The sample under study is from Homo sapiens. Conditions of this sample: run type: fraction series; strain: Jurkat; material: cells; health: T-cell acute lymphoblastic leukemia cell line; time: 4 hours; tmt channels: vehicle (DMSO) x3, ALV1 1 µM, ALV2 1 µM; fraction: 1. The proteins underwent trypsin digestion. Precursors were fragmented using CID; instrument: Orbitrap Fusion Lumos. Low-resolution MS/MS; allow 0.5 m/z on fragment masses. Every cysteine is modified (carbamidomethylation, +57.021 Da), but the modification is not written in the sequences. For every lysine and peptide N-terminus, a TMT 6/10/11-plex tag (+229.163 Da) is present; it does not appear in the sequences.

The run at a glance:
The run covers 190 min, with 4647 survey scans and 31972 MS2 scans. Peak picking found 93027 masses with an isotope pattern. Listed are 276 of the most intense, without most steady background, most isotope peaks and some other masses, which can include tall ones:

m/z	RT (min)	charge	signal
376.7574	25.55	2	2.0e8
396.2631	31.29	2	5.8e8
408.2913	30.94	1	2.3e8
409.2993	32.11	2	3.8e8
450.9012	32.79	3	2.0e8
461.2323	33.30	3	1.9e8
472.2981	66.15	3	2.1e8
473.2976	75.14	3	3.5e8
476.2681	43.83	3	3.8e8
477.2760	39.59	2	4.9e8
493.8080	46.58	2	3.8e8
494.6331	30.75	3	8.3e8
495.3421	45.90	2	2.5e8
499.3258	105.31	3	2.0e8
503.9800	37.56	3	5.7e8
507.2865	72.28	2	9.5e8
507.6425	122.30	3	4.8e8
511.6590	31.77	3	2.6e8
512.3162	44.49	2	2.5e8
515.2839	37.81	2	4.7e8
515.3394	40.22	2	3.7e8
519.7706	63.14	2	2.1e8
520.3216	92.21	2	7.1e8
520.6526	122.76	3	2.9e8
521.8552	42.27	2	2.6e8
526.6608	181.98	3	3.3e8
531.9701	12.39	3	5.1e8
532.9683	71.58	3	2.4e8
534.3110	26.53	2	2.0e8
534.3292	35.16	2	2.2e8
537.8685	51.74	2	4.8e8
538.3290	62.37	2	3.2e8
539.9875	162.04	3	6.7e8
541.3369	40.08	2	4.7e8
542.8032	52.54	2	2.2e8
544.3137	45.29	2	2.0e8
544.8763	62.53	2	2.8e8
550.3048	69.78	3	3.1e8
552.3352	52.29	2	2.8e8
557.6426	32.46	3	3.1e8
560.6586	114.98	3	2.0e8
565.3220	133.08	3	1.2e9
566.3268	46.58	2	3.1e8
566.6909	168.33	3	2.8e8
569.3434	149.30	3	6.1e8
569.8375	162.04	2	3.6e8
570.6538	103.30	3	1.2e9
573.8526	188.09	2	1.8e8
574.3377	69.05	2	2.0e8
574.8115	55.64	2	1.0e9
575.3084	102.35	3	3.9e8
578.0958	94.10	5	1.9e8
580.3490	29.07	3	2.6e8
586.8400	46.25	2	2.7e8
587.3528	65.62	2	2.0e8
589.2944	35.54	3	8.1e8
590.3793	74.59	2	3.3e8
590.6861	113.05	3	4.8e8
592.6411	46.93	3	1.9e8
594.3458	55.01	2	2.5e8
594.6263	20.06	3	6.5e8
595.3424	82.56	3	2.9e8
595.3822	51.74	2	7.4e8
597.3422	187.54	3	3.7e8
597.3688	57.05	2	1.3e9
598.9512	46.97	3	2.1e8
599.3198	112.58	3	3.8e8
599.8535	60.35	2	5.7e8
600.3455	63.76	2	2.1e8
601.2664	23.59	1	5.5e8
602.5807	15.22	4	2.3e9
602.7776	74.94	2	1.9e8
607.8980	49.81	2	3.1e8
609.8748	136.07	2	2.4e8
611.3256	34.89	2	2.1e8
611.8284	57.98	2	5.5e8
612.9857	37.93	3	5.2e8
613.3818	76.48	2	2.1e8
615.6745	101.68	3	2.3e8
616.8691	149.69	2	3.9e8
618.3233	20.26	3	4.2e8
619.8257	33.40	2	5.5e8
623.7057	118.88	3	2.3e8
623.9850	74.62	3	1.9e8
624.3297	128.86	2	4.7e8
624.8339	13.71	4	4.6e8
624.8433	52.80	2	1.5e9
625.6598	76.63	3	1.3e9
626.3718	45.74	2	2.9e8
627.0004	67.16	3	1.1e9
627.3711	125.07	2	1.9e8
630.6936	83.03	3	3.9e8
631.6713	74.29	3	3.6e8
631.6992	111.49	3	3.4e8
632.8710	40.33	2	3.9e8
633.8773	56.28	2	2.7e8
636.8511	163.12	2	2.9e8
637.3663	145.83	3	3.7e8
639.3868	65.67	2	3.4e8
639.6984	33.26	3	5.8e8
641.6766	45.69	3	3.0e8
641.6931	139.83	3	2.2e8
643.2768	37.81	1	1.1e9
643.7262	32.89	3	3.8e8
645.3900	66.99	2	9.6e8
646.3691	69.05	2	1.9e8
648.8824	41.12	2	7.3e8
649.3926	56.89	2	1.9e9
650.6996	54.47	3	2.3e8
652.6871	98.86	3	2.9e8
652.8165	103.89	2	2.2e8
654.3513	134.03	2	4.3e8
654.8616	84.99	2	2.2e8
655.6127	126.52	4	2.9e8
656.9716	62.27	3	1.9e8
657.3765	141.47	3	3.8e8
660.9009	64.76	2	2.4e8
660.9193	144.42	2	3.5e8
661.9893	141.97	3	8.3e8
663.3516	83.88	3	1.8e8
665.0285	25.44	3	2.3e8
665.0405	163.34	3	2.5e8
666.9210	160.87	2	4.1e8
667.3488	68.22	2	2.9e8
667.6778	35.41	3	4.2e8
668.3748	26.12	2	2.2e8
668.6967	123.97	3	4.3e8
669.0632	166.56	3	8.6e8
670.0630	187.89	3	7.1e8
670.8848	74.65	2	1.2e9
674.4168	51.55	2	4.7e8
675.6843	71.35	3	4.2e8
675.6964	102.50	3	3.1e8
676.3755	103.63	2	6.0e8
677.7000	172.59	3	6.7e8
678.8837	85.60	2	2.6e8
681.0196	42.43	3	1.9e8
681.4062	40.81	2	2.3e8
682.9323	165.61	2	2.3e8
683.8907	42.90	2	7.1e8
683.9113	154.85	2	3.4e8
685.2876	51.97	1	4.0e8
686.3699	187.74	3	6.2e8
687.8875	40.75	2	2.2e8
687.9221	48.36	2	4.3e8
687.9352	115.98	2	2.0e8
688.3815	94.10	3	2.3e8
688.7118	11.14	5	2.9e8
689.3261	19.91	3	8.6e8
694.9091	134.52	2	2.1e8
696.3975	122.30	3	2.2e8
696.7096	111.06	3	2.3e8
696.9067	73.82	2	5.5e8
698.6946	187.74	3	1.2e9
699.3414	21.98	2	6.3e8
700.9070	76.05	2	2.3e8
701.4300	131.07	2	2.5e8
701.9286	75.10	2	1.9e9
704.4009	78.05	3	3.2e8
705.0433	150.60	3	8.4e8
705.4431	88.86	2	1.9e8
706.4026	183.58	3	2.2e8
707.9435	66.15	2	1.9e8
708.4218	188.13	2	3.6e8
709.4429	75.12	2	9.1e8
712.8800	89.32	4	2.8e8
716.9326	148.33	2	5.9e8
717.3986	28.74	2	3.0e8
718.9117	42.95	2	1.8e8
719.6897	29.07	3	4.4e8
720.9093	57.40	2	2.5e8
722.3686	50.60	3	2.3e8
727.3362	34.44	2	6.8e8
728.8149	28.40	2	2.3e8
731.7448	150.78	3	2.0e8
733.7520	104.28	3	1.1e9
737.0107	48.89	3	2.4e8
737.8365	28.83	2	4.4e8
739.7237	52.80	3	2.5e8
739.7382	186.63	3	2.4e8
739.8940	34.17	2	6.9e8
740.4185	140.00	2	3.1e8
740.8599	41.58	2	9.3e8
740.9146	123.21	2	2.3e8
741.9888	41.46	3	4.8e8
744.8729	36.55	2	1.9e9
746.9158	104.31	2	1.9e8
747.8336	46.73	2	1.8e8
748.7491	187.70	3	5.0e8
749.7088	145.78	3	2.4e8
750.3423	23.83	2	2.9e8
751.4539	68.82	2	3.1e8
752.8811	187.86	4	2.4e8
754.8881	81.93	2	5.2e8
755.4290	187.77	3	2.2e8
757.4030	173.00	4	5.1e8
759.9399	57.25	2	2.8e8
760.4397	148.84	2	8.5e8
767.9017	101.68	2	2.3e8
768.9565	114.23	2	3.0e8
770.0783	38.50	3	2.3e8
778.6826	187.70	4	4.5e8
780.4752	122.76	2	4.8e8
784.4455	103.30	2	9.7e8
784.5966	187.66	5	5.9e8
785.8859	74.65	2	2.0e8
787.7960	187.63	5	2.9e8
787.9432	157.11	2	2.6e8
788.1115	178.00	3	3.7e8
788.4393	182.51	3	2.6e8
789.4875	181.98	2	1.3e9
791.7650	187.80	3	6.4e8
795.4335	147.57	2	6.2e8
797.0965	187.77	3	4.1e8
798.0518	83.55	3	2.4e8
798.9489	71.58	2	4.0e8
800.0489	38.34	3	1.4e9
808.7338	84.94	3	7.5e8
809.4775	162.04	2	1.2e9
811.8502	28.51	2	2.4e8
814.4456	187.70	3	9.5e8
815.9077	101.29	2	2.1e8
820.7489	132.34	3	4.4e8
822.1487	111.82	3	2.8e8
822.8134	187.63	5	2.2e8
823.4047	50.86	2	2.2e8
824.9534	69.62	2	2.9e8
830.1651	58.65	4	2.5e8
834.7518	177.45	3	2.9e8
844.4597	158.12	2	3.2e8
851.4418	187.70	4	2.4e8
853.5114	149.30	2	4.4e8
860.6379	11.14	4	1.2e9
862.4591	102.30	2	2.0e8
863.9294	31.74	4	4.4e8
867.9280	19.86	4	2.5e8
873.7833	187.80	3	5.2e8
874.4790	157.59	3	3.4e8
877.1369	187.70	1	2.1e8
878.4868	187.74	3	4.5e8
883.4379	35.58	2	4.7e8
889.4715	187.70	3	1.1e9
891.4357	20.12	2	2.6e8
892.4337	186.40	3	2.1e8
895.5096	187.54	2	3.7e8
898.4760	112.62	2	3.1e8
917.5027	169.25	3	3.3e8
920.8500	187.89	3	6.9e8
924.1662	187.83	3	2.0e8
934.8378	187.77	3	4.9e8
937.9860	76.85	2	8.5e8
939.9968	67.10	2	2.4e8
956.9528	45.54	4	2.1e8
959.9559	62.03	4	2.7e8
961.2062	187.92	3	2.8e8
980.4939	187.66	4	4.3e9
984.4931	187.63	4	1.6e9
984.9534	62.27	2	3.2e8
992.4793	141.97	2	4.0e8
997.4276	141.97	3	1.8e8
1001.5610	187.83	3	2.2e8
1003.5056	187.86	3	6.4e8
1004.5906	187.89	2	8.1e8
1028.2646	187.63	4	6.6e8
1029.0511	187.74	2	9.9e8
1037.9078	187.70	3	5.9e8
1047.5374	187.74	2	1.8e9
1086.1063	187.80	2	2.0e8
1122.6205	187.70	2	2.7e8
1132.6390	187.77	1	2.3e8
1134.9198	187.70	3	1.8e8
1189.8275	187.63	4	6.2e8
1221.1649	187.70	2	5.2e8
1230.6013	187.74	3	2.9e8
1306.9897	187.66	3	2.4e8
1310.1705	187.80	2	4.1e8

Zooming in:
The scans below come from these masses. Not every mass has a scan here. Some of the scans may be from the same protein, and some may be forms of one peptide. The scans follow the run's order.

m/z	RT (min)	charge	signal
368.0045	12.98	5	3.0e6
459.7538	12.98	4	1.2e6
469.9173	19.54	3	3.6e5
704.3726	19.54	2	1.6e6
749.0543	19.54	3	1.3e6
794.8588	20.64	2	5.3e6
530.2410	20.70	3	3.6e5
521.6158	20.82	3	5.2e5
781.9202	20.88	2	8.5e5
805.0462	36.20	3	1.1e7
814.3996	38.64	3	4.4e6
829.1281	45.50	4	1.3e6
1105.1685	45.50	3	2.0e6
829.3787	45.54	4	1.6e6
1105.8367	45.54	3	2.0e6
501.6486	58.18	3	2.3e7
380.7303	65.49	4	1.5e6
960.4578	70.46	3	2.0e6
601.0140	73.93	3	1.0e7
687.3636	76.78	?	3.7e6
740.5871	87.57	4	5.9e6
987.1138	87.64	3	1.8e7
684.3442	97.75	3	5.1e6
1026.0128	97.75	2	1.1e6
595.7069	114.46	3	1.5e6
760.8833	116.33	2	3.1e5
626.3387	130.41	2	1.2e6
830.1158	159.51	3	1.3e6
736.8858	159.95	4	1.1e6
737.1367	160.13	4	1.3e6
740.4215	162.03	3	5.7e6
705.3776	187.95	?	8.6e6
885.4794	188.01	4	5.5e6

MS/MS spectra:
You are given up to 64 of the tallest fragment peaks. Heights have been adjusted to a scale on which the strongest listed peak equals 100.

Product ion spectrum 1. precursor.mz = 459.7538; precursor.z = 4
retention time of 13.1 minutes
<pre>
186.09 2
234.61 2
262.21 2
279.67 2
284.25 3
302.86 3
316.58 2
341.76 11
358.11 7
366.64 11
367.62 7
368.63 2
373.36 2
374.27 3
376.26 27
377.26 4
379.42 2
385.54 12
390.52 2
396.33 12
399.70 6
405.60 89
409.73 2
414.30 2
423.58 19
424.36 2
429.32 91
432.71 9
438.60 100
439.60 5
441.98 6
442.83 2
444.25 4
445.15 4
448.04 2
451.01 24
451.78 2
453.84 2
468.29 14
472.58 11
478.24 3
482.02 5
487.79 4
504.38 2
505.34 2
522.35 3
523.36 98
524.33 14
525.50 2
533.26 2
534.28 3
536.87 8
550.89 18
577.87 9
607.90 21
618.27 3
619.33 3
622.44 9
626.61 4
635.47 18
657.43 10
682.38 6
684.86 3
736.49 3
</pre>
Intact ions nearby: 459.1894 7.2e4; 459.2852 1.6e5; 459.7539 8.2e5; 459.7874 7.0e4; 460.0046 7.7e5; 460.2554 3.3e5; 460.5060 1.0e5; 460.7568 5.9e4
Matched peaks: y1 +K at 376.26 | y2 +F at 523.36 | y3 +V at 622.44 | y4 +N at 736.49 | y7^2+ +HGH at 534.28 | y8^2+ +S at 577.87 | y9^2+ +D at 635.47 | y10^2+ +V at 684.86 | b2 +TH at 468.29 | b4 +VD at 682.38 | b4^2+ at 341.76 | b8^2+ at 550.89 | b9^2+ +N at 607.90 | b9^3+ at 405.60 | b10^2+ +V at 657.43 | b10^3+ at 438.60 | y2-18 at 505.34 | b5^2+ or y8^3+ at 385.54 | y1 13C at 377.26 | y2 13C at 524.33
First choice: THVDSHGHNVFK
How sure: confident, 99%

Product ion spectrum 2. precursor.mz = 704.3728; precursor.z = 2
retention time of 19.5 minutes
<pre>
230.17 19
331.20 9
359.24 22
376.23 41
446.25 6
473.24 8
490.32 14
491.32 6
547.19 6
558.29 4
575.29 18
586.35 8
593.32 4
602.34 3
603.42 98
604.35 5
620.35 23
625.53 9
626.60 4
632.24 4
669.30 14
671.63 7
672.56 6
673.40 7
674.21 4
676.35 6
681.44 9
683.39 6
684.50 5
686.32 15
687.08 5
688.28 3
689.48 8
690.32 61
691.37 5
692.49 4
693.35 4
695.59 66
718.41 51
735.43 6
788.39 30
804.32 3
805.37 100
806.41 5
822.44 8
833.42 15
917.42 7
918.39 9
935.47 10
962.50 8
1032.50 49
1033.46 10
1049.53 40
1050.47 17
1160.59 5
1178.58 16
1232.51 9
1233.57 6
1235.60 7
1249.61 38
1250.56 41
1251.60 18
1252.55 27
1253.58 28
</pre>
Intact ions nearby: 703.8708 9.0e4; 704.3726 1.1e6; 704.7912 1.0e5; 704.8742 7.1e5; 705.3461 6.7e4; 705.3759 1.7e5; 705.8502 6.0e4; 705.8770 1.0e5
Matched peaks: y1 +K at 376.23 | y2 +N at 490.32 | y3 +L at 603.42 | y4 +D at 718.41 | y5 +D at 833.42 | y6 +E at 962.50 | y7 +S at 1049.53 | b1 +E at 359.24 | b2 +S at 446.25 | b3 +E at 575.29 | b4 +D at 690.32 | b5 +D at 805.37 | b6 +L at 918.39 | b7 +N at 1032.50 | y3-17 at 586.35 | b3-17 at 558.29 | a1 at 331.20 | a3 at 547.19 | prec-18^2+ at 695.59 | y2 13C at 491.32 | y3 13C at 604.35 | b4 13C at 691.37 | b5 13C at 806.41 | b7 13C at 1033.46 | y7 13C at 1050.47
First choice: ESEDDLNK
How sure: confident, 99%

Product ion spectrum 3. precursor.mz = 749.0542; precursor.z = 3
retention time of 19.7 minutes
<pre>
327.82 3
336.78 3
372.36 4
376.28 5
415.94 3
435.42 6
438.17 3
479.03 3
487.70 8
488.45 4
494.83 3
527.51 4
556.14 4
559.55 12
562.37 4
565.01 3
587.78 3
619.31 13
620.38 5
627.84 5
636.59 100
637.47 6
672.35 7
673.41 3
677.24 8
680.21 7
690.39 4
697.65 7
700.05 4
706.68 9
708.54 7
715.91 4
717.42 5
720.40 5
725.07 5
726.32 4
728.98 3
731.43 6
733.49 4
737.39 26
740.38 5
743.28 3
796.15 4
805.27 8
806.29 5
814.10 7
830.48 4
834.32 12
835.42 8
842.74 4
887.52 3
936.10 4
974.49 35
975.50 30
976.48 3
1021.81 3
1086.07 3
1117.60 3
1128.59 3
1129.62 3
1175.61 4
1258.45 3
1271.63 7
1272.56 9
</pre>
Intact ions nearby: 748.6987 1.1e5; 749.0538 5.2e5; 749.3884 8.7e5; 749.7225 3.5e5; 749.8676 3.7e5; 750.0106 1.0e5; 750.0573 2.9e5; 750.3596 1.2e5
Matched peaks: -
First choice: unidentified

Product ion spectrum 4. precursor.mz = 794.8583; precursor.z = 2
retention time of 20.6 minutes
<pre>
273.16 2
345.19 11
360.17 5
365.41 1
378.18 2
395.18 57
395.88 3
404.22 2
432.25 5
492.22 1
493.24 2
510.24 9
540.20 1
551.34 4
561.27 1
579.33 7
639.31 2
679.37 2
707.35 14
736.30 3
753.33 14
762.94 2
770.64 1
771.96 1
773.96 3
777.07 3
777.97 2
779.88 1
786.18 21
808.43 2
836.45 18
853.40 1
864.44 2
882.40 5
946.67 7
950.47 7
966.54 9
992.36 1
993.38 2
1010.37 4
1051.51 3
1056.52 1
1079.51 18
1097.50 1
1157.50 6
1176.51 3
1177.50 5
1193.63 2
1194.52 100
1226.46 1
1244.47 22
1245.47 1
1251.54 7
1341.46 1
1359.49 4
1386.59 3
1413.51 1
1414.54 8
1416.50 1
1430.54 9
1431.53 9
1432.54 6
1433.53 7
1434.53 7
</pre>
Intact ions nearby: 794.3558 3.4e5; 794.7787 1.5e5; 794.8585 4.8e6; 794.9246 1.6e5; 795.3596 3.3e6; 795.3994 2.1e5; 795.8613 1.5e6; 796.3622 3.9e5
Matched peaks: y3 +GYR at 395.18 | y4 +D at 510.24 | y5 +E at 639.31 | y6 +N at 753.33 | y7 +E at 882.40 | y8 +Q at 1010.37 | y9 +F at 1157.50 | y10 +S at 1244.47 | b1 +D at 345.19 | b2 +S at 432.25 | b3 +F at 579.33 | b4 +Q at 707.35 | b5 +E at 836.45 | b6 +N at 950.47 | b7 +E at 1079.51 | b8 +D at 1194.52 | b9 +G at 1251.54 | b10 +Y at 1414.54 | y3-17 at 378.18 | y4-17 at 493.24 | y6-17 at 736.30 | y7-18 at 864.44 | b3-18 at 561.27 | b8-18 at 1176.51 | b8-17 at 1177.50 | a2 at 404.22 | a3 at 551.34 | a4 at 679.37 | a5 at 808.43 | a7 at 1051.51 | a10 at 1386.59 | prec-18^2+ at 786.18 | y10 13C at 1245.47
First choice: DSFQENEDGYR
How sure: confident, 99%

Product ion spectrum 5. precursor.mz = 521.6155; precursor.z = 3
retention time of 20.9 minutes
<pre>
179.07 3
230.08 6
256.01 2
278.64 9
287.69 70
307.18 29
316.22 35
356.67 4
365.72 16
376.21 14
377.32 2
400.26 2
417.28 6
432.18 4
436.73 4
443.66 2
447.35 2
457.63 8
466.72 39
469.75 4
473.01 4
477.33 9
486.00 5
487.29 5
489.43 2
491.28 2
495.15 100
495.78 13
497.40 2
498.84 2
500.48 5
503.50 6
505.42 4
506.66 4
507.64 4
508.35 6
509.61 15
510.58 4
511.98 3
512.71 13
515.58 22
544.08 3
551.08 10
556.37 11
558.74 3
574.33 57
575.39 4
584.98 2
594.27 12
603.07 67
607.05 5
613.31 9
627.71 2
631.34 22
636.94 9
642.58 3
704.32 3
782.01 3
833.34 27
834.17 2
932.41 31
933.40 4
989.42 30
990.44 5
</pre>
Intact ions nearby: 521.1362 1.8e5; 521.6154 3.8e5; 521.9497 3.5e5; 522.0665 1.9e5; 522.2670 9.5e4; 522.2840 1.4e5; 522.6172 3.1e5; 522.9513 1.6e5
Matched peaks: y1 +K at 376.21 | y2 +T at 477.33 | y3 +P at 574.33 | y3^2+ at 287.69 | y4 +G at 631.34 | y4^2+ at 316.22 | y5^2+ +V at 365.72 | y9^2+ at 603.07 | b4 at 704.32 | b5 +E at 833.34 | b5^2+ at 417.28 | b6 +V at 932.41 | b6^2+ at 466.72 | b7 +G at 989.42 | y3-18 at 556.37 | y4-18 at 613.31 | b7^2+ or y7^2+ at 495.15 | prec-18^3+ at 515.58 | y1 13C at 377.32 | b5 13C at 834.17 | b6 13C at 933.40 | b7 13C at 990.44
First choice: ESEEEVGPTK
How sure: confident, 99%

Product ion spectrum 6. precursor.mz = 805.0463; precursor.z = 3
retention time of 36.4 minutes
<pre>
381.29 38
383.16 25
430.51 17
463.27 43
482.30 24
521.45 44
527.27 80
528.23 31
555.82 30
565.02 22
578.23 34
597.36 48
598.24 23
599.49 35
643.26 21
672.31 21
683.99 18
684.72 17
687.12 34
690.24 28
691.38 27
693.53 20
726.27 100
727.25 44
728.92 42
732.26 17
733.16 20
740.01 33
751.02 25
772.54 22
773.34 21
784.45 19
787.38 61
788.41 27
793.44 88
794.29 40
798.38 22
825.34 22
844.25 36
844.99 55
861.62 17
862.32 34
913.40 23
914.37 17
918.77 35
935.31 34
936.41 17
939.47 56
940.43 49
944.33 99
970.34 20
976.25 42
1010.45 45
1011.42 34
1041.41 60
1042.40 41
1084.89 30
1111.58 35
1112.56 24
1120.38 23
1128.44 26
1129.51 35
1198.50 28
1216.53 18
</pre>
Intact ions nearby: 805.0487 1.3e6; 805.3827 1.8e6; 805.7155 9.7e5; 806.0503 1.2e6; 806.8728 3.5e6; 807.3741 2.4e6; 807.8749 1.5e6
Matched peaks: y3 +HAR at 383.16 | y4 +V at 482.30 | y6 +ED at 726.27 | y7 +V at 825.34 | y8 +N at 939.47 | y9 +A at 1010.45 | y10 +T at 1111.58 | y11 +S at 1198.50 | y13^2+ +SS at 687.12 | y15^2+ +GA at 751.02 | b5 at 798.38 | b6 +D at 913.40 | b7 +G at 970.34 | b8 +A at 1041.41 | b9 +S at 1128.44 | b15^2+ at 844.25 | b19^2+ at 1084.89 | b20^2+ +A at 1120.38 | b12-18^2+ at 693.53 | b13-18^2+ at 728.92 | y5 or b3 at 597.36 | y6 13C at 727.25 | y9 13C at 1011.42 | b8 13C at 1042.40 | y10 13C at 1112.56
First choice: YGFSNDGASSSTANVEDVHAR
How sure: confident, 99%

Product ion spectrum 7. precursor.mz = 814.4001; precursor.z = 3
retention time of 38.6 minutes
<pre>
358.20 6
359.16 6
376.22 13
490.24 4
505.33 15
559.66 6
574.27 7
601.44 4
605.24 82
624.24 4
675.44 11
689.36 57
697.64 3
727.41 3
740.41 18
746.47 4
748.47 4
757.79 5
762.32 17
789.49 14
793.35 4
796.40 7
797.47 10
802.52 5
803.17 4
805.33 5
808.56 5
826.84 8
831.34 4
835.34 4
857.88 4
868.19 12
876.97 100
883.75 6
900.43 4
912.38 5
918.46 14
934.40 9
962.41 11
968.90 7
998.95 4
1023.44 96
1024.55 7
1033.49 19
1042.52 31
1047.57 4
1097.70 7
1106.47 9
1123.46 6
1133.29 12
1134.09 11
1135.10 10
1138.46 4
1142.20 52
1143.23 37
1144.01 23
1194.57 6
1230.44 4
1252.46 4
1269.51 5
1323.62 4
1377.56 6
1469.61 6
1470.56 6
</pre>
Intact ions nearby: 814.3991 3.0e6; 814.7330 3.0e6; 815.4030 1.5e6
Matched peaks: y1 +K at 376.22 | y2 +E at 505.33 | y4 +GL at 675.44 | y5 +N at 789.49 | y6 +E at 918.46 | y7 +E at 1047.57 | y8 +F at 1194.57 | y9 +E at 1323.62 | y10^2+ +R at 740.41 | y13^2+ +GSE at 876.97 | y15^2+ +ED at 998.95 | y16^2+ +S at 1042.52 | b1 +Q at 358.20 | b3 +SE at 574.27 | b4 +D at 689.36 | b5 +G at 746.47 | b7 +SE at 962.41 | b9^2+ +RE at 624.24 | b11^2+ +FE at 762.32 | b12^2+ +E at 826.84 | b14^2+ +NG at 912.38 | b15^2+ +L at 968.90 | y3-17 at 601.44 | y6-18 at 900.43 | y13-18^2+ at 868.19 | y14^2+ or a7 at 934.40 | b16^2+ or y16-18^2+ at 1033.49
First choice: QSEDGSEREFEENGLEK
How sure: confident, 99%

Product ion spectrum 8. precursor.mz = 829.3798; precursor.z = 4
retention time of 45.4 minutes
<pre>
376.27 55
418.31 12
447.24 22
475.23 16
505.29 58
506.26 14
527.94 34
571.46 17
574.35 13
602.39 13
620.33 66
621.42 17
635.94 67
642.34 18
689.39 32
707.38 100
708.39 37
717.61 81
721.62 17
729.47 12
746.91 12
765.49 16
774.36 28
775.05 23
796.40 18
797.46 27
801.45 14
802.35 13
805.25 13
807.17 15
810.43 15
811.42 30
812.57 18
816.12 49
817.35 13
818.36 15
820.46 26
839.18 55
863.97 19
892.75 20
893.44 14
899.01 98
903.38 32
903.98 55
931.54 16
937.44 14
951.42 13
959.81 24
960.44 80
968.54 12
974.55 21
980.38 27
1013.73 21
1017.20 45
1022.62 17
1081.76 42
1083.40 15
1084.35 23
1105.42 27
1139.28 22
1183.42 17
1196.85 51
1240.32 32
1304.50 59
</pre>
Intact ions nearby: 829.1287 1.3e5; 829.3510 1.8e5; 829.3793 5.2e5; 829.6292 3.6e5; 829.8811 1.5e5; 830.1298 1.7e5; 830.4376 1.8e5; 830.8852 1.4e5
Matched peaks: y1 +K at 376.27 | y2 +E at 505.29 | y3 +D at 620.33 | y4 +S at 707.38 | y5^2+ +Q at 418.31 | y15^2+ at 1022.62 | b4 at 642.34 | b8^2+ at 527.94 | b9^2+ +S at 571.46 | b10^2+ +E at 635.94 | b11^2+ +Y at 717.61 | b12^2+ +N at 774.36 | b13^2+ +E at 839.18 | b14^2+ +E at 903.38 | b15^2+ +L at 960.44 | b16^2+ +N at 1017.20 | b17^2+ +E at 1081.76 | b18^2+ +D at 1139.28 | b19^2+ +D at 1196.85 | b20^2+ +S at 1240.32 | b21^2+ +Q at 1304.50 | y3-18 at 602.39 | y5-17 at 818.36 | b12-18^2+ at 765.49 | y2 13C at 506.26 | y3 13C at 621.42 | y4 13C at 708.39
First choice: HSTSPSLDSEYNEELNEDDSQSDEK picked at isotope +1
How sure: probable, 95%

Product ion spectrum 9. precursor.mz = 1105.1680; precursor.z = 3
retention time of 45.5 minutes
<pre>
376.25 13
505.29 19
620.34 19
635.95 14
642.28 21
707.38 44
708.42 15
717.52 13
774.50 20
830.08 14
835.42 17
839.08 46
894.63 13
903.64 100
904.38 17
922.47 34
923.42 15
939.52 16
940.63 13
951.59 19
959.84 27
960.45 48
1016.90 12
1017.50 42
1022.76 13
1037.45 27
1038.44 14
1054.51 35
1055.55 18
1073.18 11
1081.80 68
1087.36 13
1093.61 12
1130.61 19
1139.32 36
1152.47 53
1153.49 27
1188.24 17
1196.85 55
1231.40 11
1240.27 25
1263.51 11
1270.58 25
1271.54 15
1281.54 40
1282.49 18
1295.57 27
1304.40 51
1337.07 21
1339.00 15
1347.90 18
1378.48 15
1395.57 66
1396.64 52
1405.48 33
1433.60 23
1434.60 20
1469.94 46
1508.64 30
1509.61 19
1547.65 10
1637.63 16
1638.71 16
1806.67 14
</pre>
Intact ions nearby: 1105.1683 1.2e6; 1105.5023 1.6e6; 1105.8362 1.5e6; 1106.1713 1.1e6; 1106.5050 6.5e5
Matched peaks: y1 +K at 376.25 | y2 +E at 505.29 | y3 +D at 620.34 | y4 +S at 707.38 | y5 +Q at 835.42 | y6 +S at 922.47 | y7 +D at 1037.45 | y8 +D at 1152.47 | y9 +E at 1281.54 | y10 +N at 1395.57 | y11 +L at 1508.64 | y12 +E at 1637.63 | y15^2+ +YNE at 1022.76 | y16^2+ +E at 1087.36 | y17^2+ +S at 1130.61 | y18^2+ +D at 1188.24 | y21^2+ +PSL at 1337.07 | b4 at 642.28 | b7 +PSL at 939.52 | b8 +D at 1054.51 | b10 +SE at 1270.58 | b10^2+ at 635.95 | b11 +Y at 1433.60 | b11^2+ at 717.52 | b12 +N at 1547.65 | b12^2+ at 774.50 | b13^2+ +E at 839.08 | b14^2+ +E at 903.64 | b15^2+ +L at 960.45 | b16^2+ +N at 1016.90 | b17^2+ +E at 1081.80 | b18^2+ +D at 1139.32 | b19^2+ +D at 1196.85 | b20^2+ +S at 1240.27 | b21^2+ +Q at 1304.40 | b22^2+ +S at 1347.90 | b23^2+ +D at 1405.48 | b24^2+ +E at 1469.94 | y6-18 at 904.38 | y9-18 at 1263.51 | y10-17 at 1378.48 | b13-18^2+ at 830.08 | b22-17^2+ or b22-18^2+ at 1339.00 | y4 13C at 708.42 | y6 13C at 923.42 | y7 13C at 1038.44 | b8 13C at 1055.55 | y8 13C at 1153.49 | b10 13C at 1271.54 | y9 13C at 1282.49 | y10 13C at 1396.64 | b11 13C at 1434.60 | y11 13C at 1509.61 | y12 13C at 1638.71
First choice: HSTSPSLDSEYNEELNEDDSQSDEK
How sure: confident, 99%

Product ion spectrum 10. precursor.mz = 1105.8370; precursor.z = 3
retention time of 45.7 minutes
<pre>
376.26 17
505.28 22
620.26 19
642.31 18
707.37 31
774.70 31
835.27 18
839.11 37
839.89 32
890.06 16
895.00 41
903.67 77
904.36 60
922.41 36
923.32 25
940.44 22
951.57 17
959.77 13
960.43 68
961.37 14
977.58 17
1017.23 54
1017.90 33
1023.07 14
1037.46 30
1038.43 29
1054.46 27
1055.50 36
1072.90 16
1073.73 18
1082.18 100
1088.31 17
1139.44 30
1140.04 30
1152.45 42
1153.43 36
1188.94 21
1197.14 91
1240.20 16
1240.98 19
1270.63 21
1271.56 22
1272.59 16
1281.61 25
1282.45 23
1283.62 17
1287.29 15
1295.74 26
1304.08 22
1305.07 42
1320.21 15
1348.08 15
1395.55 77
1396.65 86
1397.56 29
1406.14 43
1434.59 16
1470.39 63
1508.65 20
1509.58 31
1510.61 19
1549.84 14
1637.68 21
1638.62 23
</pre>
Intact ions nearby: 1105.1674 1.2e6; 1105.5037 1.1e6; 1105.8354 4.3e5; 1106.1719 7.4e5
Matched peaks: y1 +K at 376.26 | y2 +E at 505.28 | y3 +D at 620.26 | y4 +S at 707.37 | y5 +Q at 835.27 | y6 +S at 922.41 | y7 +D at 1037.46 | y8 +D at 1152.45 | y9 +E at 1281.61 | y10 +N at 1395.55 | y11 +L at 1508.65 | y12 +E at 1637.68 | y15^2+ +YN[Deamidated]E at 1023.07 | b4 at 642.31 | b8 at 1054.46 | b10 +SE at 1270.63 | b12^2+ +YN[Deamidated] at 774.70 | b13^2+ +E at 839.11 | b14^2+ +E at 903.67 | b15^2+ +L at 960.43 | b16^2+ +N at 1017.23 | b17^2+ +E at 1082.18 | b18^2+ +D at 1139.44 | b19^2+ +D at 1197.14 | b20^2+ +S at 1240.98 | b22^2+ +QS at 1348.08 | b24^2+ +DE at 1470.39 | b14-18^2+ at 895.00 | b15-18^2+ at 951.57 | b17-18^2+ at 1072.90 | b21-18^2+ at 1295.74 | b23-18^2+ at 1396.65 | y6 13C at 923.32 | y8 13C at 1153.43 | y9 13C at 1282.45 | y12 13C at 1638.62
First choice: HSTSPSLDSEYN[Deamidated]EELNEDDSQSDEK picked at isotope +1
How sure: likely, 70%
Alternative assignments: HSTSPSLDSEYNEELNEDDSQSDEK picked at isotope +2, unlikely, 10%; HSTSPSLDSEYNEELN[Deamidated]EDDSQSDEK picked at isotope +1, unlikely, 10%

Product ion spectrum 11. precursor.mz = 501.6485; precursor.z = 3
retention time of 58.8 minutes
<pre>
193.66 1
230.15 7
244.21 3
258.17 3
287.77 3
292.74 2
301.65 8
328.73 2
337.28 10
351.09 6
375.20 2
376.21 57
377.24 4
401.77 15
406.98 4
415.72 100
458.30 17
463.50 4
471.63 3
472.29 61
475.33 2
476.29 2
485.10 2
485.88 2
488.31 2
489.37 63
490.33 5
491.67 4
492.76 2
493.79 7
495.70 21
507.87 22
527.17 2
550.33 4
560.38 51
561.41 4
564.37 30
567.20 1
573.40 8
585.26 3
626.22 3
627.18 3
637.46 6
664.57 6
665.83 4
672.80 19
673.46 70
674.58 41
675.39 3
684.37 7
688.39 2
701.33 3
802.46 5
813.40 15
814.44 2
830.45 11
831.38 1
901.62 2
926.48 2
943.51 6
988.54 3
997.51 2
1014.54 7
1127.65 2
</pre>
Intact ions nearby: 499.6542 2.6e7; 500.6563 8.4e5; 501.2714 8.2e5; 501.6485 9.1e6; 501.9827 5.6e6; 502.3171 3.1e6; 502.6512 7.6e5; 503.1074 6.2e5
Matched peaks: y1 +K at 376.21 | y2 +L at 489.37 | y3 +A at 560.38 | y4 +L at 673.46 | y4^2+ at 337.28 | y5 +E at 802.46 | y5^2+ at 401.77 | y6 +V at 901.62 | y7 +S at 988.54 | b2^2+ +RE at 258.17 | b3^2+ +S at 301.65 | b4 +V at 701.33 | b4^2+ at 351.09 | b5 +E at 830.45 | b5^2+ at 415.72 | b6 +L at 943.51 | b6^2+ at 472.29 | b7 +A at 1014.54 | b7^2+ at 507.87 | b8 +L at 1127.65 | b8^2+ at 564.37 | y7-18^2+ at 485.88 | y8-18^2+ at 550.33 | b3-17 at 585.26 | b4-17 at 684.37 | b5-17 at 813.40 | b6-17 at 926.48 | prec-18^3+ at 495.70 | y1 13C at 377.24 | y2 13C at 490.33 | y3 13C at 561.41 | b5-17 13C at 814.44 | b5 13C at 831.38
First choice: RESVELALK
How sure: confident, 99%

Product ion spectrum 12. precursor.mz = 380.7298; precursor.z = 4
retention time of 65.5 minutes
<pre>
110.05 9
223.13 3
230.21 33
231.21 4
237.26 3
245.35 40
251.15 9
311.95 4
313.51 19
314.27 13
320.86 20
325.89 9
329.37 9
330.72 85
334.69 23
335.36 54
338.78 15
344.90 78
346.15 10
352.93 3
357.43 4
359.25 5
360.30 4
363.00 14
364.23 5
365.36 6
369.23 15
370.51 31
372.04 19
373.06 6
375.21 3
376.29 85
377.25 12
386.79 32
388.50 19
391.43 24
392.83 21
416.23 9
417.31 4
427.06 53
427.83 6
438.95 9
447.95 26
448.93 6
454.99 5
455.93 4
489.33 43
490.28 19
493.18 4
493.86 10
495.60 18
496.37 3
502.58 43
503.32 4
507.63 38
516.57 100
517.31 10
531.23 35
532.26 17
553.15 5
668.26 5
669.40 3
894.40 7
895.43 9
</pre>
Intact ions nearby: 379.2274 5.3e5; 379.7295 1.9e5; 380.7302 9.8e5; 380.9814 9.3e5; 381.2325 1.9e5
Matched peaks: y1 +K at 376.29 | y2 +L at 489.33 | y2^2+ at 245.35 | y4^2+ +LH at 370.51 | y5^2+ +L at 427.06 | y6^2+ +H at 495.60 | y6^3+ at 330.72 | y7^2+ +D at 553.15 | y7^3+ at 369.23 | y8^3+ +A at 392.83 | b2 +N[Deamidated]A at 416.23 | b3 +D at 531.23 | b4 +H at 668.26 | b4^2+ at 334.69 | b5^2+ +L at 391.43 | b6 +L at 894.40 | b6^2+ at 447.95 | b7^2+ +H at 516.57 | y1-17 at 359.25 | b4-18^2+ at 325.89 | b6-18^2+ at 438.95 | a3 at 503.32 | b7^3+ or b1 at 344.90 | H immonium at 110.05 | y1 13C at 377.25
First choice: N[Deamidated]ADHLLHLK
How sure: confident, 98%

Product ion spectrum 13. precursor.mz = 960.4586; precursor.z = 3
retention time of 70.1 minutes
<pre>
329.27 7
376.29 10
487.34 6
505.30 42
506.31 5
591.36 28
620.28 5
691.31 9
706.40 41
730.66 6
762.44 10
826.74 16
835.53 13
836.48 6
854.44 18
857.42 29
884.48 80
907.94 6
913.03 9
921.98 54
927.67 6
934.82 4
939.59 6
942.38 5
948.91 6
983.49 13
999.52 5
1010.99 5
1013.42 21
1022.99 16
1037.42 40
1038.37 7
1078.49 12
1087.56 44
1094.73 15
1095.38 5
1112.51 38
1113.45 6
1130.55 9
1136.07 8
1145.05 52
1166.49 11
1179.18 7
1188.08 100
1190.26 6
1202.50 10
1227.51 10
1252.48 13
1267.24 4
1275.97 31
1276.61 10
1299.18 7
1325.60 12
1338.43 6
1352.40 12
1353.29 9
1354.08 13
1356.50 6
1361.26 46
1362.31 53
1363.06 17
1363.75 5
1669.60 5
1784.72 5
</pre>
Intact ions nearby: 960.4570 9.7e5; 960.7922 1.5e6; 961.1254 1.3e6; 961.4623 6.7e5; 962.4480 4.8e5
Matched peaks: y1 +K at 376.29 | y2 +E at 505.30 | y3 +D at 620.28 | y4 +A at 691.31 | y5 +Y at 854.44 | y6 +E at 983.49 | y7 +E at 1112.51 | y8 +D at 1227.51 | y9 +E at 1356.50 | y10^2+ +K at 857.42 | y11^2+ +E at 921.98 | y13^2+ +SD at 1022.99 | y14^2+ +E at 1087.56 | y15^2+ +D at 1145.05 | y16^2+ +D at 1202.50 | y17^2+ +F at 1275.97 | b1 +V at 329.27 | b3 +FD at 591.36 | b4 +D at 706.40 | b5 +E at 835.53 | b7 +SD at 1037.42 | b8 +E at 1166.49 | b9^2+ +K at 762.44 | b10^2+ +E at 826.74 | b11^2+ +D at 884.48 | b12^2+ +E at 948.91 | b13^2+ +E at 1013.42 | b15^2+ +YA at 1130.55 | b16^2+ +D at 1188.08 | b17^2+ +E at 1252.48 | y2-18 at 487.34 | y11-18^2+ at 913.03 | y14-18^2+ at 1078.49 | y15-18^2+ at 1136.07 | y17-18^2+ at 1267.24 | b16-18^2+ at 1179.18 | y2 13C at 506.31 | b7 13C at 1038.37 | y7 13C at 1113.45
First choice: VFDDESDEKEDEEYADEK
How sure: confident, 99%

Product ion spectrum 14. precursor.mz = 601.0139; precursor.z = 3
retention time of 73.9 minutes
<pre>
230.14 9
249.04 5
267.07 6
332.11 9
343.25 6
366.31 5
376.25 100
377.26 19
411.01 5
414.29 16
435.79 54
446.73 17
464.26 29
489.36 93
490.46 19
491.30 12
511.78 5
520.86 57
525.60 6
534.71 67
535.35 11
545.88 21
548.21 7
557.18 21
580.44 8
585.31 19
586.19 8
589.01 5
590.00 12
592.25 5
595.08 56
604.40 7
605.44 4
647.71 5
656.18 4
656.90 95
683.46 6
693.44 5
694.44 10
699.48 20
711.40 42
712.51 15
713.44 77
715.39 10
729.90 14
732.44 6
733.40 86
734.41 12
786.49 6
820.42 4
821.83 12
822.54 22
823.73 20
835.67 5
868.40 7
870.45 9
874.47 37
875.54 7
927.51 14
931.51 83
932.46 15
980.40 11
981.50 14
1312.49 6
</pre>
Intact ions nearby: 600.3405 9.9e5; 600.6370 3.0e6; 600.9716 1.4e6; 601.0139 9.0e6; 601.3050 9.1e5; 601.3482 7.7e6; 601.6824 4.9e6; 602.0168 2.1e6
Matched peaks: y1 +K at 376.25 | y2 +I at 489.36 | y3 +D at 604.40 | y4 +E at 733.40 | y5 +H at 870.45 | y5^2+ at 435.79 | y6 +G at 927.51 | y6^2+ at 464.26 | y7^2+ +Y at 545.88 | y10^2+ +PSI at 694.44 | y11^2+ +A at 729.90 | b1 +I at 343.25 | b2 +A at 414.29 | b5 +PSI at 711.40 | b6 +Y at 874.47 | b7 +G at 931.51 | b8^2+ +H at 534.71 | b10^2+ +ED at 656.90 | b11^2+ +I at 713.44 | y4-18 at 715.39 | b4-18 at 580.44 | b5-18 at 693.44 | b10-18^2+ at 647.71 | a5 at 683.46 | prec-18^3+ at 595.08 | y1 13C at 377.26 | y2 13C at 490.46 | b5 13C at 712.51 | y4 13C at 734.41 | b6 13C at 875.54 | b7 13C at 932.46
First choice: IAPSIYGHEDIK
How sure: confident, 99%

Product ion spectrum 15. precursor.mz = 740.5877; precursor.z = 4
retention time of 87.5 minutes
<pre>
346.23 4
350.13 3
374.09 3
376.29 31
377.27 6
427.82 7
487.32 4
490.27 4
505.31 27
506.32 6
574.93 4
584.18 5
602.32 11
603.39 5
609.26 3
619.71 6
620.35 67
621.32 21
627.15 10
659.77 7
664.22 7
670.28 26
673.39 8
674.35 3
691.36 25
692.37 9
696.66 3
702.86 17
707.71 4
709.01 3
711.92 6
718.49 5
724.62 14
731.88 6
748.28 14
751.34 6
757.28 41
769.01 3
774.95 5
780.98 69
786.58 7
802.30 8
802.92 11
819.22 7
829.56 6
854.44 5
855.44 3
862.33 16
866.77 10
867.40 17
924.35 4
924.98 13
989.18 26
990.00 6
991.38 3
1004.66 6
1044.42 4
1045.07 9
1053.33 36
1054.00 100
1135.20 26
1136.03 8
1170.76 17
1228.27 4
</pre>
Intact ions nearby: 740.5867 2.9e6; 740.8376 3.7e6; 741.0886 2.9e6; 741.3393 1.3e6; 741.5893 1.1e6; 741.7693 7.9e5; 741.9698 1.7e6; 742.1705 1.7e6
Relative to scan 13, the neutral mass is about 79.97 Da heavier. Shared peaks include that scan's y1, y2, y3, y4 and y5. Moved by the same mass, divided by the ion's charge: that scan's b9^2+ to 802.30, b10^2+ to 866.77, b11^2+ to 924.35, b12^2+ to 989.18, b13^2+ to 1053.33.
Matched peaks: y1 +K at 376.29 | y2 +E at 505.31 | y3 +D at 620.35 | y4 +A at 691.36 | y4^2+ at 346.23 | y5 +Y at 854.44 | y5^2+ at 427.82 | b9^2+ at 802.30 | b10^2+ +E at 866.77 | b11^2+ +D at 924.35 | b12^2+ +E at 989.18 | b13^2+ +E at 1053.33 | b14^2+ +Y at 1135.20 | b15^2+ +A at 1170.76 | y2-18 at 487.32 | y3-18 at 602.32 | y4-18 at 673.39 | b13-98^2+ at 1004.66 | y1 13C at 377.27 | y2 13C at 506.32 | y3 13C at 621.32 | y4 13C at 692.37 | y5 13C at 855.44
First choice: VFDDES[Phospho]DEKEDEEYADEK
How sure: probable, 85%
Alternative assignments: something unlisted, unlikely, 15%

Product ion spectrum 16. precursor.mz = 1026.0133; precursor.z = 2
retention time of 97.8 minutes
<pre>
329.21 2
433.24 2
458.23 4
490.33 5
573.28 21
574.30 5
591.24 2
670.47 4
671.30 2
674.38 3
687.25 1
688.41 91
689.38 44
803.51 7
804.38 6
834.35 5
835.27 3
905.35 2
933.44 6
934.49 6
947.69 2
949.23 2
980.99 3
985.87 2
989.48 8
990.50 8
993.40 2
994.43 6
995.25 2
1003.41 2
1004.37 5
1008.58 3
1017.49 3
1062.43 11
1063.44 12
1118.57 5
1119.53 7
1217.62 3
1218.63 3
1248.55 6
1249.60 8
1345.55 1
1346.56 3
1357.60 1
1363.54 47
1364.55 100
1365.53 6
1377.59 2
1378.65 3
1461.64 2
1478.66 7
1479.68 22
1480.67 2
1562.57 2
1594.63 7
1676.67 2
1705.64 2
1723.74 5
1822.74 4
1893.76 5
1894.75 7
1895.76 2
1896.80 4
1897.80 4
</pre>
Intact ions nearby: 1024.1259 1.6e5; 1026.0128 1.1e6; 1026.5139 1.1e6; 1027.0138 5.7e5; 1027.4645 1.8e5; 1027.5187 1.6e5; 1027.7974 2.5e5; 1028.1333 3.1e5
Matched peaks: y2 +GK at 433.24 | y3 +G at 490.33 | y4 +T at 591.24 | y5 +P at 688.41 | y6 +D at 803.51 | y7 +W at 989.48 | y8 +E at 1118.57 | y9 +V at 1217.62 | y11 +TC at 1478.66 | b1 +V at 329.21 | b2 +E at 458.23 | b3 +D at 573.28 | b4 +T at 674.38 | b5 +C at 834.35 | b6 +V at 933.44 | b7 +E at 1062.43 | b8 +W at 1248.55 | b9 +D at 1363.54 | y5-18 at 670.47 | y11-17 at 1461.64 | b9-18 at 1345.55 | b9-17 at 1346.56 | y5 13C at 689.38 | b5 13C at 835.27
First choice: VEDTCVEWDPTGGK
How sure: confident, 99%

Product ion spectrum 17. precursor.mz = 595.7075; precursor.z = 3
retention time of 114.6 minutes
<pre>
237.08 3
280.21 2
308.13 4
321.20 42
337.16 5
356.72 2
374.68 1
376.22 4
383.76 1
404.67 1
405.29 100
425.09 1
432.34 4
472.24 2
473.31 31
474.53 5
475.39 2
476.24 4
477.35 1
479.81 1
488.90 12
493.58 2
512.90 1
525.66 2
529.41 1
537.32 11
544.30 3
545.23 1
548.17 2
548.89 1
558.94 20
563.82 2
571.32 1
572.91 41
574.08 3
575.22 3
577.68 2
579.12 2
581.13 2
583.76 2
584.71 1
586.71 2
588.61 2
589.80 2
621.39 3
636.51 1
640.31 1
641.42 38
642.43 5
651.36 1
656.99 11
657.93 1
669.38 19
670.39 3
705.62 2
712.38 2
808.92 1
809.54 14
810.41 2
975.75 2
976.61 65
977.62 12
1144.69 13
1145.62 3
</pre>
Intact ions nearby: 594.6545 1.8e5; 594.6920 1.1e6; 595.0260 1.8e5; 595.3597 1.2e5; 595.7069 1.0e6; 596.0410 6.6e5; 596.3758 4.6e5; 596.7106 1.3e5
Matched peaks: y1 +K at 376.22 | y2 +P at 473.31 | y2^2+ at 237.08 | y3 +A at 544.30 | y4 +P at 641.42 | y4^2+ at 321.20 | y6 +PA at 809.54 | y6^2+ at 405.29 | y9^2+ +PPI at 558.94 | b4 at 669.38 | b6^2+ +PP at 432.34 | b7 +I at 976.61 | b7^2+ at 488.90 | b8^2+ +P at 537.32 | b9 +A at 1144.69 | b9^2+ at 572.91 | b10^2+ +P at 621.39 | b11^2+ +A at 656.99 | y3 13C at 545.23 | y4 13C at 642.43 | b4 13C at 670.39 | y6 13C at 810.41 | b7 13C at 977.62 | b9 13C at 1145.62
First choice: LQPTPPIPAPAPK
How sure: confident, 99%

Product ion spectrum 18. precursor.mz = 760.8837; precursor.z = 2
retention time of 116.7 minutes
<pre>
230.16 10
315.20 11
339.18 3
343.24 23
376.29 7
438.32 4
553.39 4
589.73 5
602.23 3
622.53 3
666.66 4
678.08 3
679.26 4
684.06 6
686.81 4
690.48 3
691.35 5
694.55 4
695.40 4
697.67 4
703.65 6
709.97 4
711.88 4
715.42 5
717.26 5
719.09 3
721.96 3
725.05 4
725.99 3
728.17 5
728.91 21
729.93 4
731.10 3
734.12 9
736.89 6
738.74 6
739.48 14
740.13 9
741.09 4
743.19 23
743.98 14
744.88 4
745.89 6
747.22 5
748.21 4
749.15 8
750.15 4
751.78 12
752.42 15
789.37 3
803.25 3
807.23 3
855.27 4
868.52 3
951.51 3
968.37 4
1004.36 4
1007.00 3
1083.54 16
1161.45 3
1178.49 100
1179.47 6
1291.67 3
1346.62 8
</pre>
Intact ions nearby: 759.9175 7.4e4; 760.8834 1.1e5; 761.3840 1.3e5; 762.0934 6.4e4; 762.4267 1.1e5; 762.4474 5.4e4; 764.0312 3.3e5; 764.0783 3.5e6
Matched peaks: y6 at 855.27 | y7 +I at 968.37 | y9 +PI at 1178.49 | y9^2+ at 589.73 | b1 +I at 343.24 | b3 +PI at 553.39 | b4 +I at 666.66 | b9 at 1346.62 | y9-17 at 1161.45 | a1 at 315.20 | prec-18^2+ at 751.78 | y9 13C at 1179.47
First choice: IPIICMCNDR
How sure: confident, 99%

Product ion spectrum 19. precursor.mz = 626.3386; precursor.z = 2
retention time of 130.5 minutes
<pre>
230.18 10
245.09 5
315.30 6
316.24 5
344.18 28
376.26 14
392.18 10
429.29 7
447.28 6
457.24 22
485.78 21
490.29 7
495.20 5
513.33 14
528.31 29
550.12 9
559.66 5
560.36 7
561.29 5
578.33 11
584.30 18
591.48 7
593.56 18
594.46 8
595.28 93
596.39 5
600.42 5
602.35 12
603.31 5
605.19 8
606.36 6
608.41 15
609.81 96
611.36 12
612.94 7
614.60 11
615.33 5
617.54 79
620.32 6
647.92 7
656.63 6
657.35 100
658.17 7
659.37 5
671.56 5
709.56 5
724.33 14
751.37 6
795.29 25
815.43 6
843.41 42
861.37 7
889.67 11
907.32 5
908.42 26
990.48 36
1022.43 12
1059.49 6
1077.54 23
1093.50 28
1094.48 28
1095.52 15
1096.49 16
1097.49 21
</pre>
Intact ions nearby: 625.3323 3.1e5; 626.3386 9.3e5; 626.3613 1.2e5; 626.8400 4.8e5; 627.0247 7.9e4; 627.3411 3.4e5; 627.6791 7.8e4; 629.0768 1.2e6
Matched peaks: y4 at 595.28 | y5 +E at 724.33 | y6 +A at 795.29 | y7 +L at 908.42 | b1 +N at 344.18 | b2 +L at 457.24 | b3 +A at 528.31 | b4 +E at 657.35 | b5 +W at 843.41 | b6 +F at 990.48 | b7 +S at 1077.54 | y2-17 at 245.09 | y3-17 at 392.18 | y4-17 at 578.33 | b7-18 at 1059.49 | a2 at 429.29 | a5 at 815.43 | prec-18^2+ at 617.54 | y4 13C at 596.39 | b4 13C at 658.17
First choice: NLAEWFSR
How sure: confident, 99%

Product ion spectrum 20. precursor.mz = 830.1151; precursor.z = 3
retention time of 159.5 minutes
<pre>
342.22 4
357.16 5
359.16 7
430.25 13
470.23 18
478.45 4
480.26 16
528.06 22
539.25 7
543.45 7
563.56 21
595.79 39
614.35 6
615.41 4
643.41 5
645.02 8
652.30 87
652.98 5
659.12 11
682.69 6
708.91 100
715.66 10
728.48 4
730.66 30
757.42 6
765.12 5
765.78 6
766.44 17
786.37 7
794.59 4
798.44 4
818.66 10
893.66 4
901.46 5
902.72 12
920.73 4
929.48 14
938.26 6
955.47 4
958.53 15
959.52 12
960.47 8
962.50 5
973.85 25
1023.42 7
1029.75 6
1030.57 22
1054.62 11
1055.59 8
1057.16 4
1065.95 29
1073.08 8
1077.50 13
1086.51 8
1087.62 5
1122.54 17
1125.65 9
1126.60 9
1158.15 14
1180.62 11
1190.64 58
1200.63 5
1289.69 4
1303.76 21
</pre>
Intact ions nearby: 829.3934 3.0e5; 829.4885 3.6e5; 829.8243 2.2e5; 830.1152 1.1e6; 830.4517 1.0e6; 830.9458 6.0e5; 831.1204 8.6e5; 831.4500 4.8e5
Matched peaks: y3 +LAR at 359.16 | y4 +A at 430.25 | y5 +L at 543.45 | y6 +A at 614.35 | y8 +TA at 786.37 | y9 +D at 901.46 | y10 +G at 958.53 | y11 +A at 1029.75 | y12 +G at 1086.51 | y13 +N at 1200.63 | y14^2+ +Y at 682.69 | b4 at 728.48 | b6 +LN at 955.47 | b7 +V at 1054.62 | b7^2+ at 528.06 | b8 +A at 1125.65 | b8^2+ at 563.56 | b9^2+ +Y at 645.02 | b11^2+ +NG at 730.66 | b13^2+ +AG at 794.59 | b15^2+ +DT at 902.72 | b17^2+ +AA at 973.85 | b20^2+ +LAL at 1122.54 | y3-17 at 342.22 | y15-18^2+ at 708.91 | y21^2+ or b19^2+ at 1065.95 | y10 13C at 959.52 | b7 13C at 1055.59 | y12 13C at 1087.62
First choice: QLQELNVAYNGAGDTAALALAR
How sure: confident, 99%

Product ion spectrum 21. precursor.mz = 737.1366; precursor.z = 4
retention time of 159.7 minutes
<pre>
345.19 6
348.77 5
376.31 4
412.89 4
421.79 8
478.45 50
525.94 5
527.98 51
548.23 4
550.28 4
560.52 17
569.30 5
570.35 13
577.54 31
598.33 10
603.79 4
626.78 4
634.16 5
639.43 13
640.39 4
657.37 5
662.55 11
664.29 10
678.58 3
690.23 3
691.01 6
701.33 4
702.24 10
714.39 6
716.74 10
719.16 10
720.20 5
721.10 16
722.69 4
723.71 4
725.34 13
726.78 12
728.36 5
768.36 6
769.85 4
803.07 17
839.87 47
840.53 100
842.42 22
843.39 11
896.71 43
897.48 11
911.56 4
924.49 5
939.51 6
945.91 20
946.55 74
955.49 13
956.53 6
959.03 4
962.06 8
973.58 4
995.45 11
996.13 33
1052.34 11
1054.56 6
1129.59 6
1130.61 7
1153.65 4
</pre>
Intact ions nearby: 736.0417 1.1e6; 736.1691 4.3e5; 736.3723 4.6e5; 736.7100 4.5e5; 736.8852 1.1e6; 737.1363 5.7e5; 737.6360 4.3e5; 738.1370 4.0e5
Matched peaks: y4 at 548.23 | y9 at 1129.59 | y14^2+ at 839.87 | y14^3+ at 560.52 | y15^2+ +I at 896.71 | y15^3+ at 598.33 | y16^2+ +V at 945.91 | y17^2+ +V at 995.45 | y17^3+ at 664.29 | y18^2+ +L at 1052.34 | b1 +D at 345.19 | b3 +PQ at 570.35 | b4 +S at 657.37 | b5 +G at 714.39 | b6 +Q at 842.42 | b6^2+ at 421.79 | b7 +L at 955.49 | b7^2+ at 478.45 | b8 +V at 1054.56 | b9 +V at 1153.65 | b9^2+ at 577.54 | b4-18 at 639.43 | y13^3+ or b8^2+ at 527.98 | b6 13C at 843.39 | b7 13C at 956.53
First choice: DPQSGQLVVIPSDHLPHFAELMER picked at isotope +1
How sure: confident, 99%

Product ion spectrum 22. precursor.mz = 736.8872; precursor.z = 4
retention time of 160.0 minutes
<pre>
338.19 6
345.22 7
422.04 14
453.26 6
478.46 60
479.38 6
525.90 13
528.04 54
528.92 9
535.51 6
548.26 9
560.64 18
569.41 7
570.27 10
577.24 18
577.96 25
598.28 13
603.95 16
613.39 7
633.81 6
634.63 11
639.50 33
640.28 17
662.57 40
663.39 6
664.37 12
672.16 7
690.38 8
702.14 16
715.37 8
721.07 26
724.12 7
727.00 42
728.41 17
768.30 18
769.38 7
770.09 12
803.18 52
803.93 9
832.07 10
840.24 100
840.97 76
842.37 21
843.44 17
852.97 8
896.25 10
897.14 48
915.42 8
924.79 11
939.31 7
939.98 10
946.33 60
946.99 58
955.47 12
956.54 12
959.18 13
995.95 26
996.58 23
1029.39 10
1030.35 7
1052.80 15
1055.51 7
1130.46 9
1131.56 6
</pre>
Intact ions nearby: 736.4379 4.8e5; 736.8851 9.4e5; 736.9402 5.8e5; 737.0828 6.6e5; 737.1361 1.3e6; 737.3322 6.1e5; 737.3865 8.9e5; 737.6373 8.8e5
Matched peaks: y4 at 548.26 | y11^2+ at 690.38 | y14^2+ +PSD at 840.24 | y14^3+ at 560.64 | y15^3+ +I at 598.28 | y16^2+ +V at 946.33 | y17^2+ +V at 995.95 | y17^3+ at 664.37 | b1 +D at 345.22 | b3 +PQ at 570.27 | b6 +SGQ at 842.37 | b7 +L at 955.47 | b7^2+ at 478.46 | y13^3+ or b8^2+ at 528.04
First choice: DPQSGQLVVIPSDHLPHFAELMER
How sure: probable, 90%

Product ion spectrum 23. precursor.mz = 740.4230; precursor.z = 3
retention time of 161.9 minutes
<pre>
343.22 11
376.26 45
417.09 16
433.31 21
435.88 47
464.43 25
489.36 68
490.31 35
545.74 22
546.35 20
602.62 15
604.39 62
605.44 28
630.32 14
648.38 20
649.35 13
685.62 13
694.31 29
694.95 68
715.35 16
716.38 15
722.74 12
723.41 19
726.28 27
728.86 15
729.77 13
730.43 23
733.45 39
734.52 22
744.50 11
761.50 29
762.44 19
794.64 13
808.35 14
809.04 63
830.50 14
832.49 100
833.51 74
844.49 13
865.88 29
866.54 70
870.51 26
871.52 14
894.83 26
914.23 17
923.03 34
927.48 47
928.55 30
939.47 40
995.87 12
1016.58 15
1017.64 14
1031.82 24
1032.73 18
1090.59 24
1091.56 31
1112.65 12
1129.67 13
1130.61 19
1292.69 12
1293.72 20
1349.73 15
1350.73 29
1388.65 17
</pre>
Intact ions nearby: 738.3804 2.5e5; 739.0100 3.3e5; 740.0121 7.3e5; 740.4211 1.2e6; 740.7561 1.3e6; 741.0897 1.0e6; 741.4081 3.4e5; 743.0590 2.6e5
Compared with scan 14, the neutral mass is about 418.23 Da heavier. Shared peaks include scan 14's y2, y3, y4, y5, y5^2+, y6, y6^2+ and y10^2+. Shifted by that mass, divided by the ion's charge: scan 14's b2 to 832.49 (b6 here), b5 to 1129.67 (b9 here), b6 to 1292.69 (b10 here), b7 to 1349.73 (b11 here), y11^2+ to 939.47 (y15^2+ here).
Matched peaks: y1 +K at 376.26 | y2 +I at 489.36 | y3 +D at 604.39 | y4 +E at 733.45 | y5 +H at 870.51 | y5^2+ at 435.88 | y6 +G at 927.48 | y6^2+ at 464.43 | y7 +Y at 1090.59 | y8^2+ +I at 602.62 | y10^2+ +PS at 694.31 | y15^2+ at 939.47 | b1 +I at 343.22 | b4 +FAS at 648.38 | b5 +I at 761.50 | b6 +A at 832.49 | b8 +PS at 1016.58 | b9 +I at 1129.67 | b10 +Y at 1292.69 | b11 +G at 1349.73 | b13^2+ +HE at 808.35 | b4-18 at 630.32 | b14^2+ or y14^2+ at 865.88 | y3 13C at 605.44 | y4 13C at 734.52 | b5 13C at 762.44 | y5 13C at 871.52 | y6 13C at 928.55
First choice: IFASIAPSIYGHEDIK
How sure: confident, 99%

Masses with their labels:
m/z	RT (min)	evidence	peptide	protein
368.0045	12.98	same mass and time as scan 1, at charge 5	THVDSHGHNVFK	MCM2
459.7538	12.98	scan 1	THVDSHGHNVFK	MCM2
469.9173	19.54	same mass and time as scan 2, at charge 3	ESEDDLNK	HTATSF1
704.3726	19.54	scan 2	ESEDDLNK	HTATSF1
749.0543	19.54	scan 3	unknown	-
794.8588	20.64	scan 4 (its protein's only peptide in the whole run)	DSFQENEDGYR	TUT7 (rests on one peptide)
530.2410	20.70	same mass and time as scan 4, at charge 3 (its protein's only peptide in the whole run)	DSFQENEDGYR	TUT7 (rests on one peptide)
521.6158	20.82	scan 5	ESEEEVGPTK	HTATSF1
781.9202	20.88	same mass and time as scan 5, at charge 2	ESEEEVGPTK	HTATSF1
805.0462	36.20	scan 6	YGFSNDGASSSTANVEDVHAR	HTATSF1
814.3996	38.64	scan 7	QSEDGSEREFEENGLEK	HTATSF1
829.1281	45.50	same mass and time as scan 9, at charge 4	HSTSPSLDSEYNEELNEDDSQSDEK	RFC1
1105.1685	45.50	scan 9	HSTSPSLDSEYNEELNEDDSQSDEK	RFC1
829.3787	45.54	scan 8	HSTSPSLDSEYNEELNEDDSQSDEK picked at isotope +1	RFC1
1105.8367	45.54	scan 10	HSTSPSLDSEYN[Deamidated]EELNEDDSQSDEK picked at isotope +1 (uncertain)	RFC1
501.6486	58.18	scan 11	RESVELALK	HTATSF1
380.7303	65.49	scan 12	N[Deamidated]ADHLLHLK	UTP4
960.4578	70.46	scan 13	VFDDESDEKEDEEYADEK	HTATSF1
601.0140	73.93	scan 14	IAPSIYGHEDIK	MCM2
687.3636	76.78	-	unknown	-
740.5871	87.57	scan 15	VFDDES[Phospho]DEKEDEEYADEK	HTATSF1
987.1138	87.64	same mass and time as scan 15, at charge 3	VFDDES[Phospho]DEKEDEEYADEK	HTATSF1
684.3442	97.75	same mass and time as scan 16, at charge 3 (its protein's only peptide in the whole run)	VEDTCVEWDPTGGK	FSD1L (rests on one peptide)
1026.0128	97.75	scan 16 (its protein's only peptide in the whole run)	VEDTCVEWDPTGGK	FSD1L (rests on one peptide)
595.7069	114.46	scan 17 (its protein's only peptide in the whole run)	LQPTPPIPAPAPK	BCL9 (rests on one peptide)
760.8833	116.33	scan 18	IPIICMCNDR	RFC1
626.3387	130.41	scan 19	NLAEWFSR	NLRX1
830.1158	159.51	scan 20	QLQELNVAYNGAGDTAALALAR	NLRX1
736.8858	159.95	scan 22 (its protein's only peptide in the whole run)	DPQSGQLVVIPSDHLPHFAELMER	TNRC18 (rests on one peptide)
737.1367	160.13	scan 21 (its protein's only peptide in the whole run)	DPQSGQLVVIPSDHLPHFAELMER picked at isotope +1	TNRC18 (rests on one peptide)
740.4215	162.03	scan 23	IFASIAPSIYGHEDIK	MCM2
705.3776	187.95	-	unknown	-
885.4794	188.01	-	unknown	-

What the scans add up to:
- Scans 1, 14 and 23: 3 peptides of DNA replication licensing factor MCM2 (MCM2, P49736). These scans cover residues 205-216 and 477-492 of its 904 residues.
- Scans 2, 5, 6, 7, 11, 13 and 15: 6 peptides of 17S U2 SnRNP complex component HTATSF1 (HTATSF1, O43719). These scans cover residues 75-95, 191-199, 520-537, 556-572 and 637-654 of its 755 residues.
- Scans 8, 9, 10 and 18: 2 peptides of Replication factor C subunit 1 (RFC1, P35251). These scans cover residues 746-755 and 1085-1109 of its 1148 residues.
- Scans 19 and 20: 2 peptides of NLR family member X1 (NLRX1, Q86UT6). These scans cover residues 85-92 and 836-857 of its 975 residues.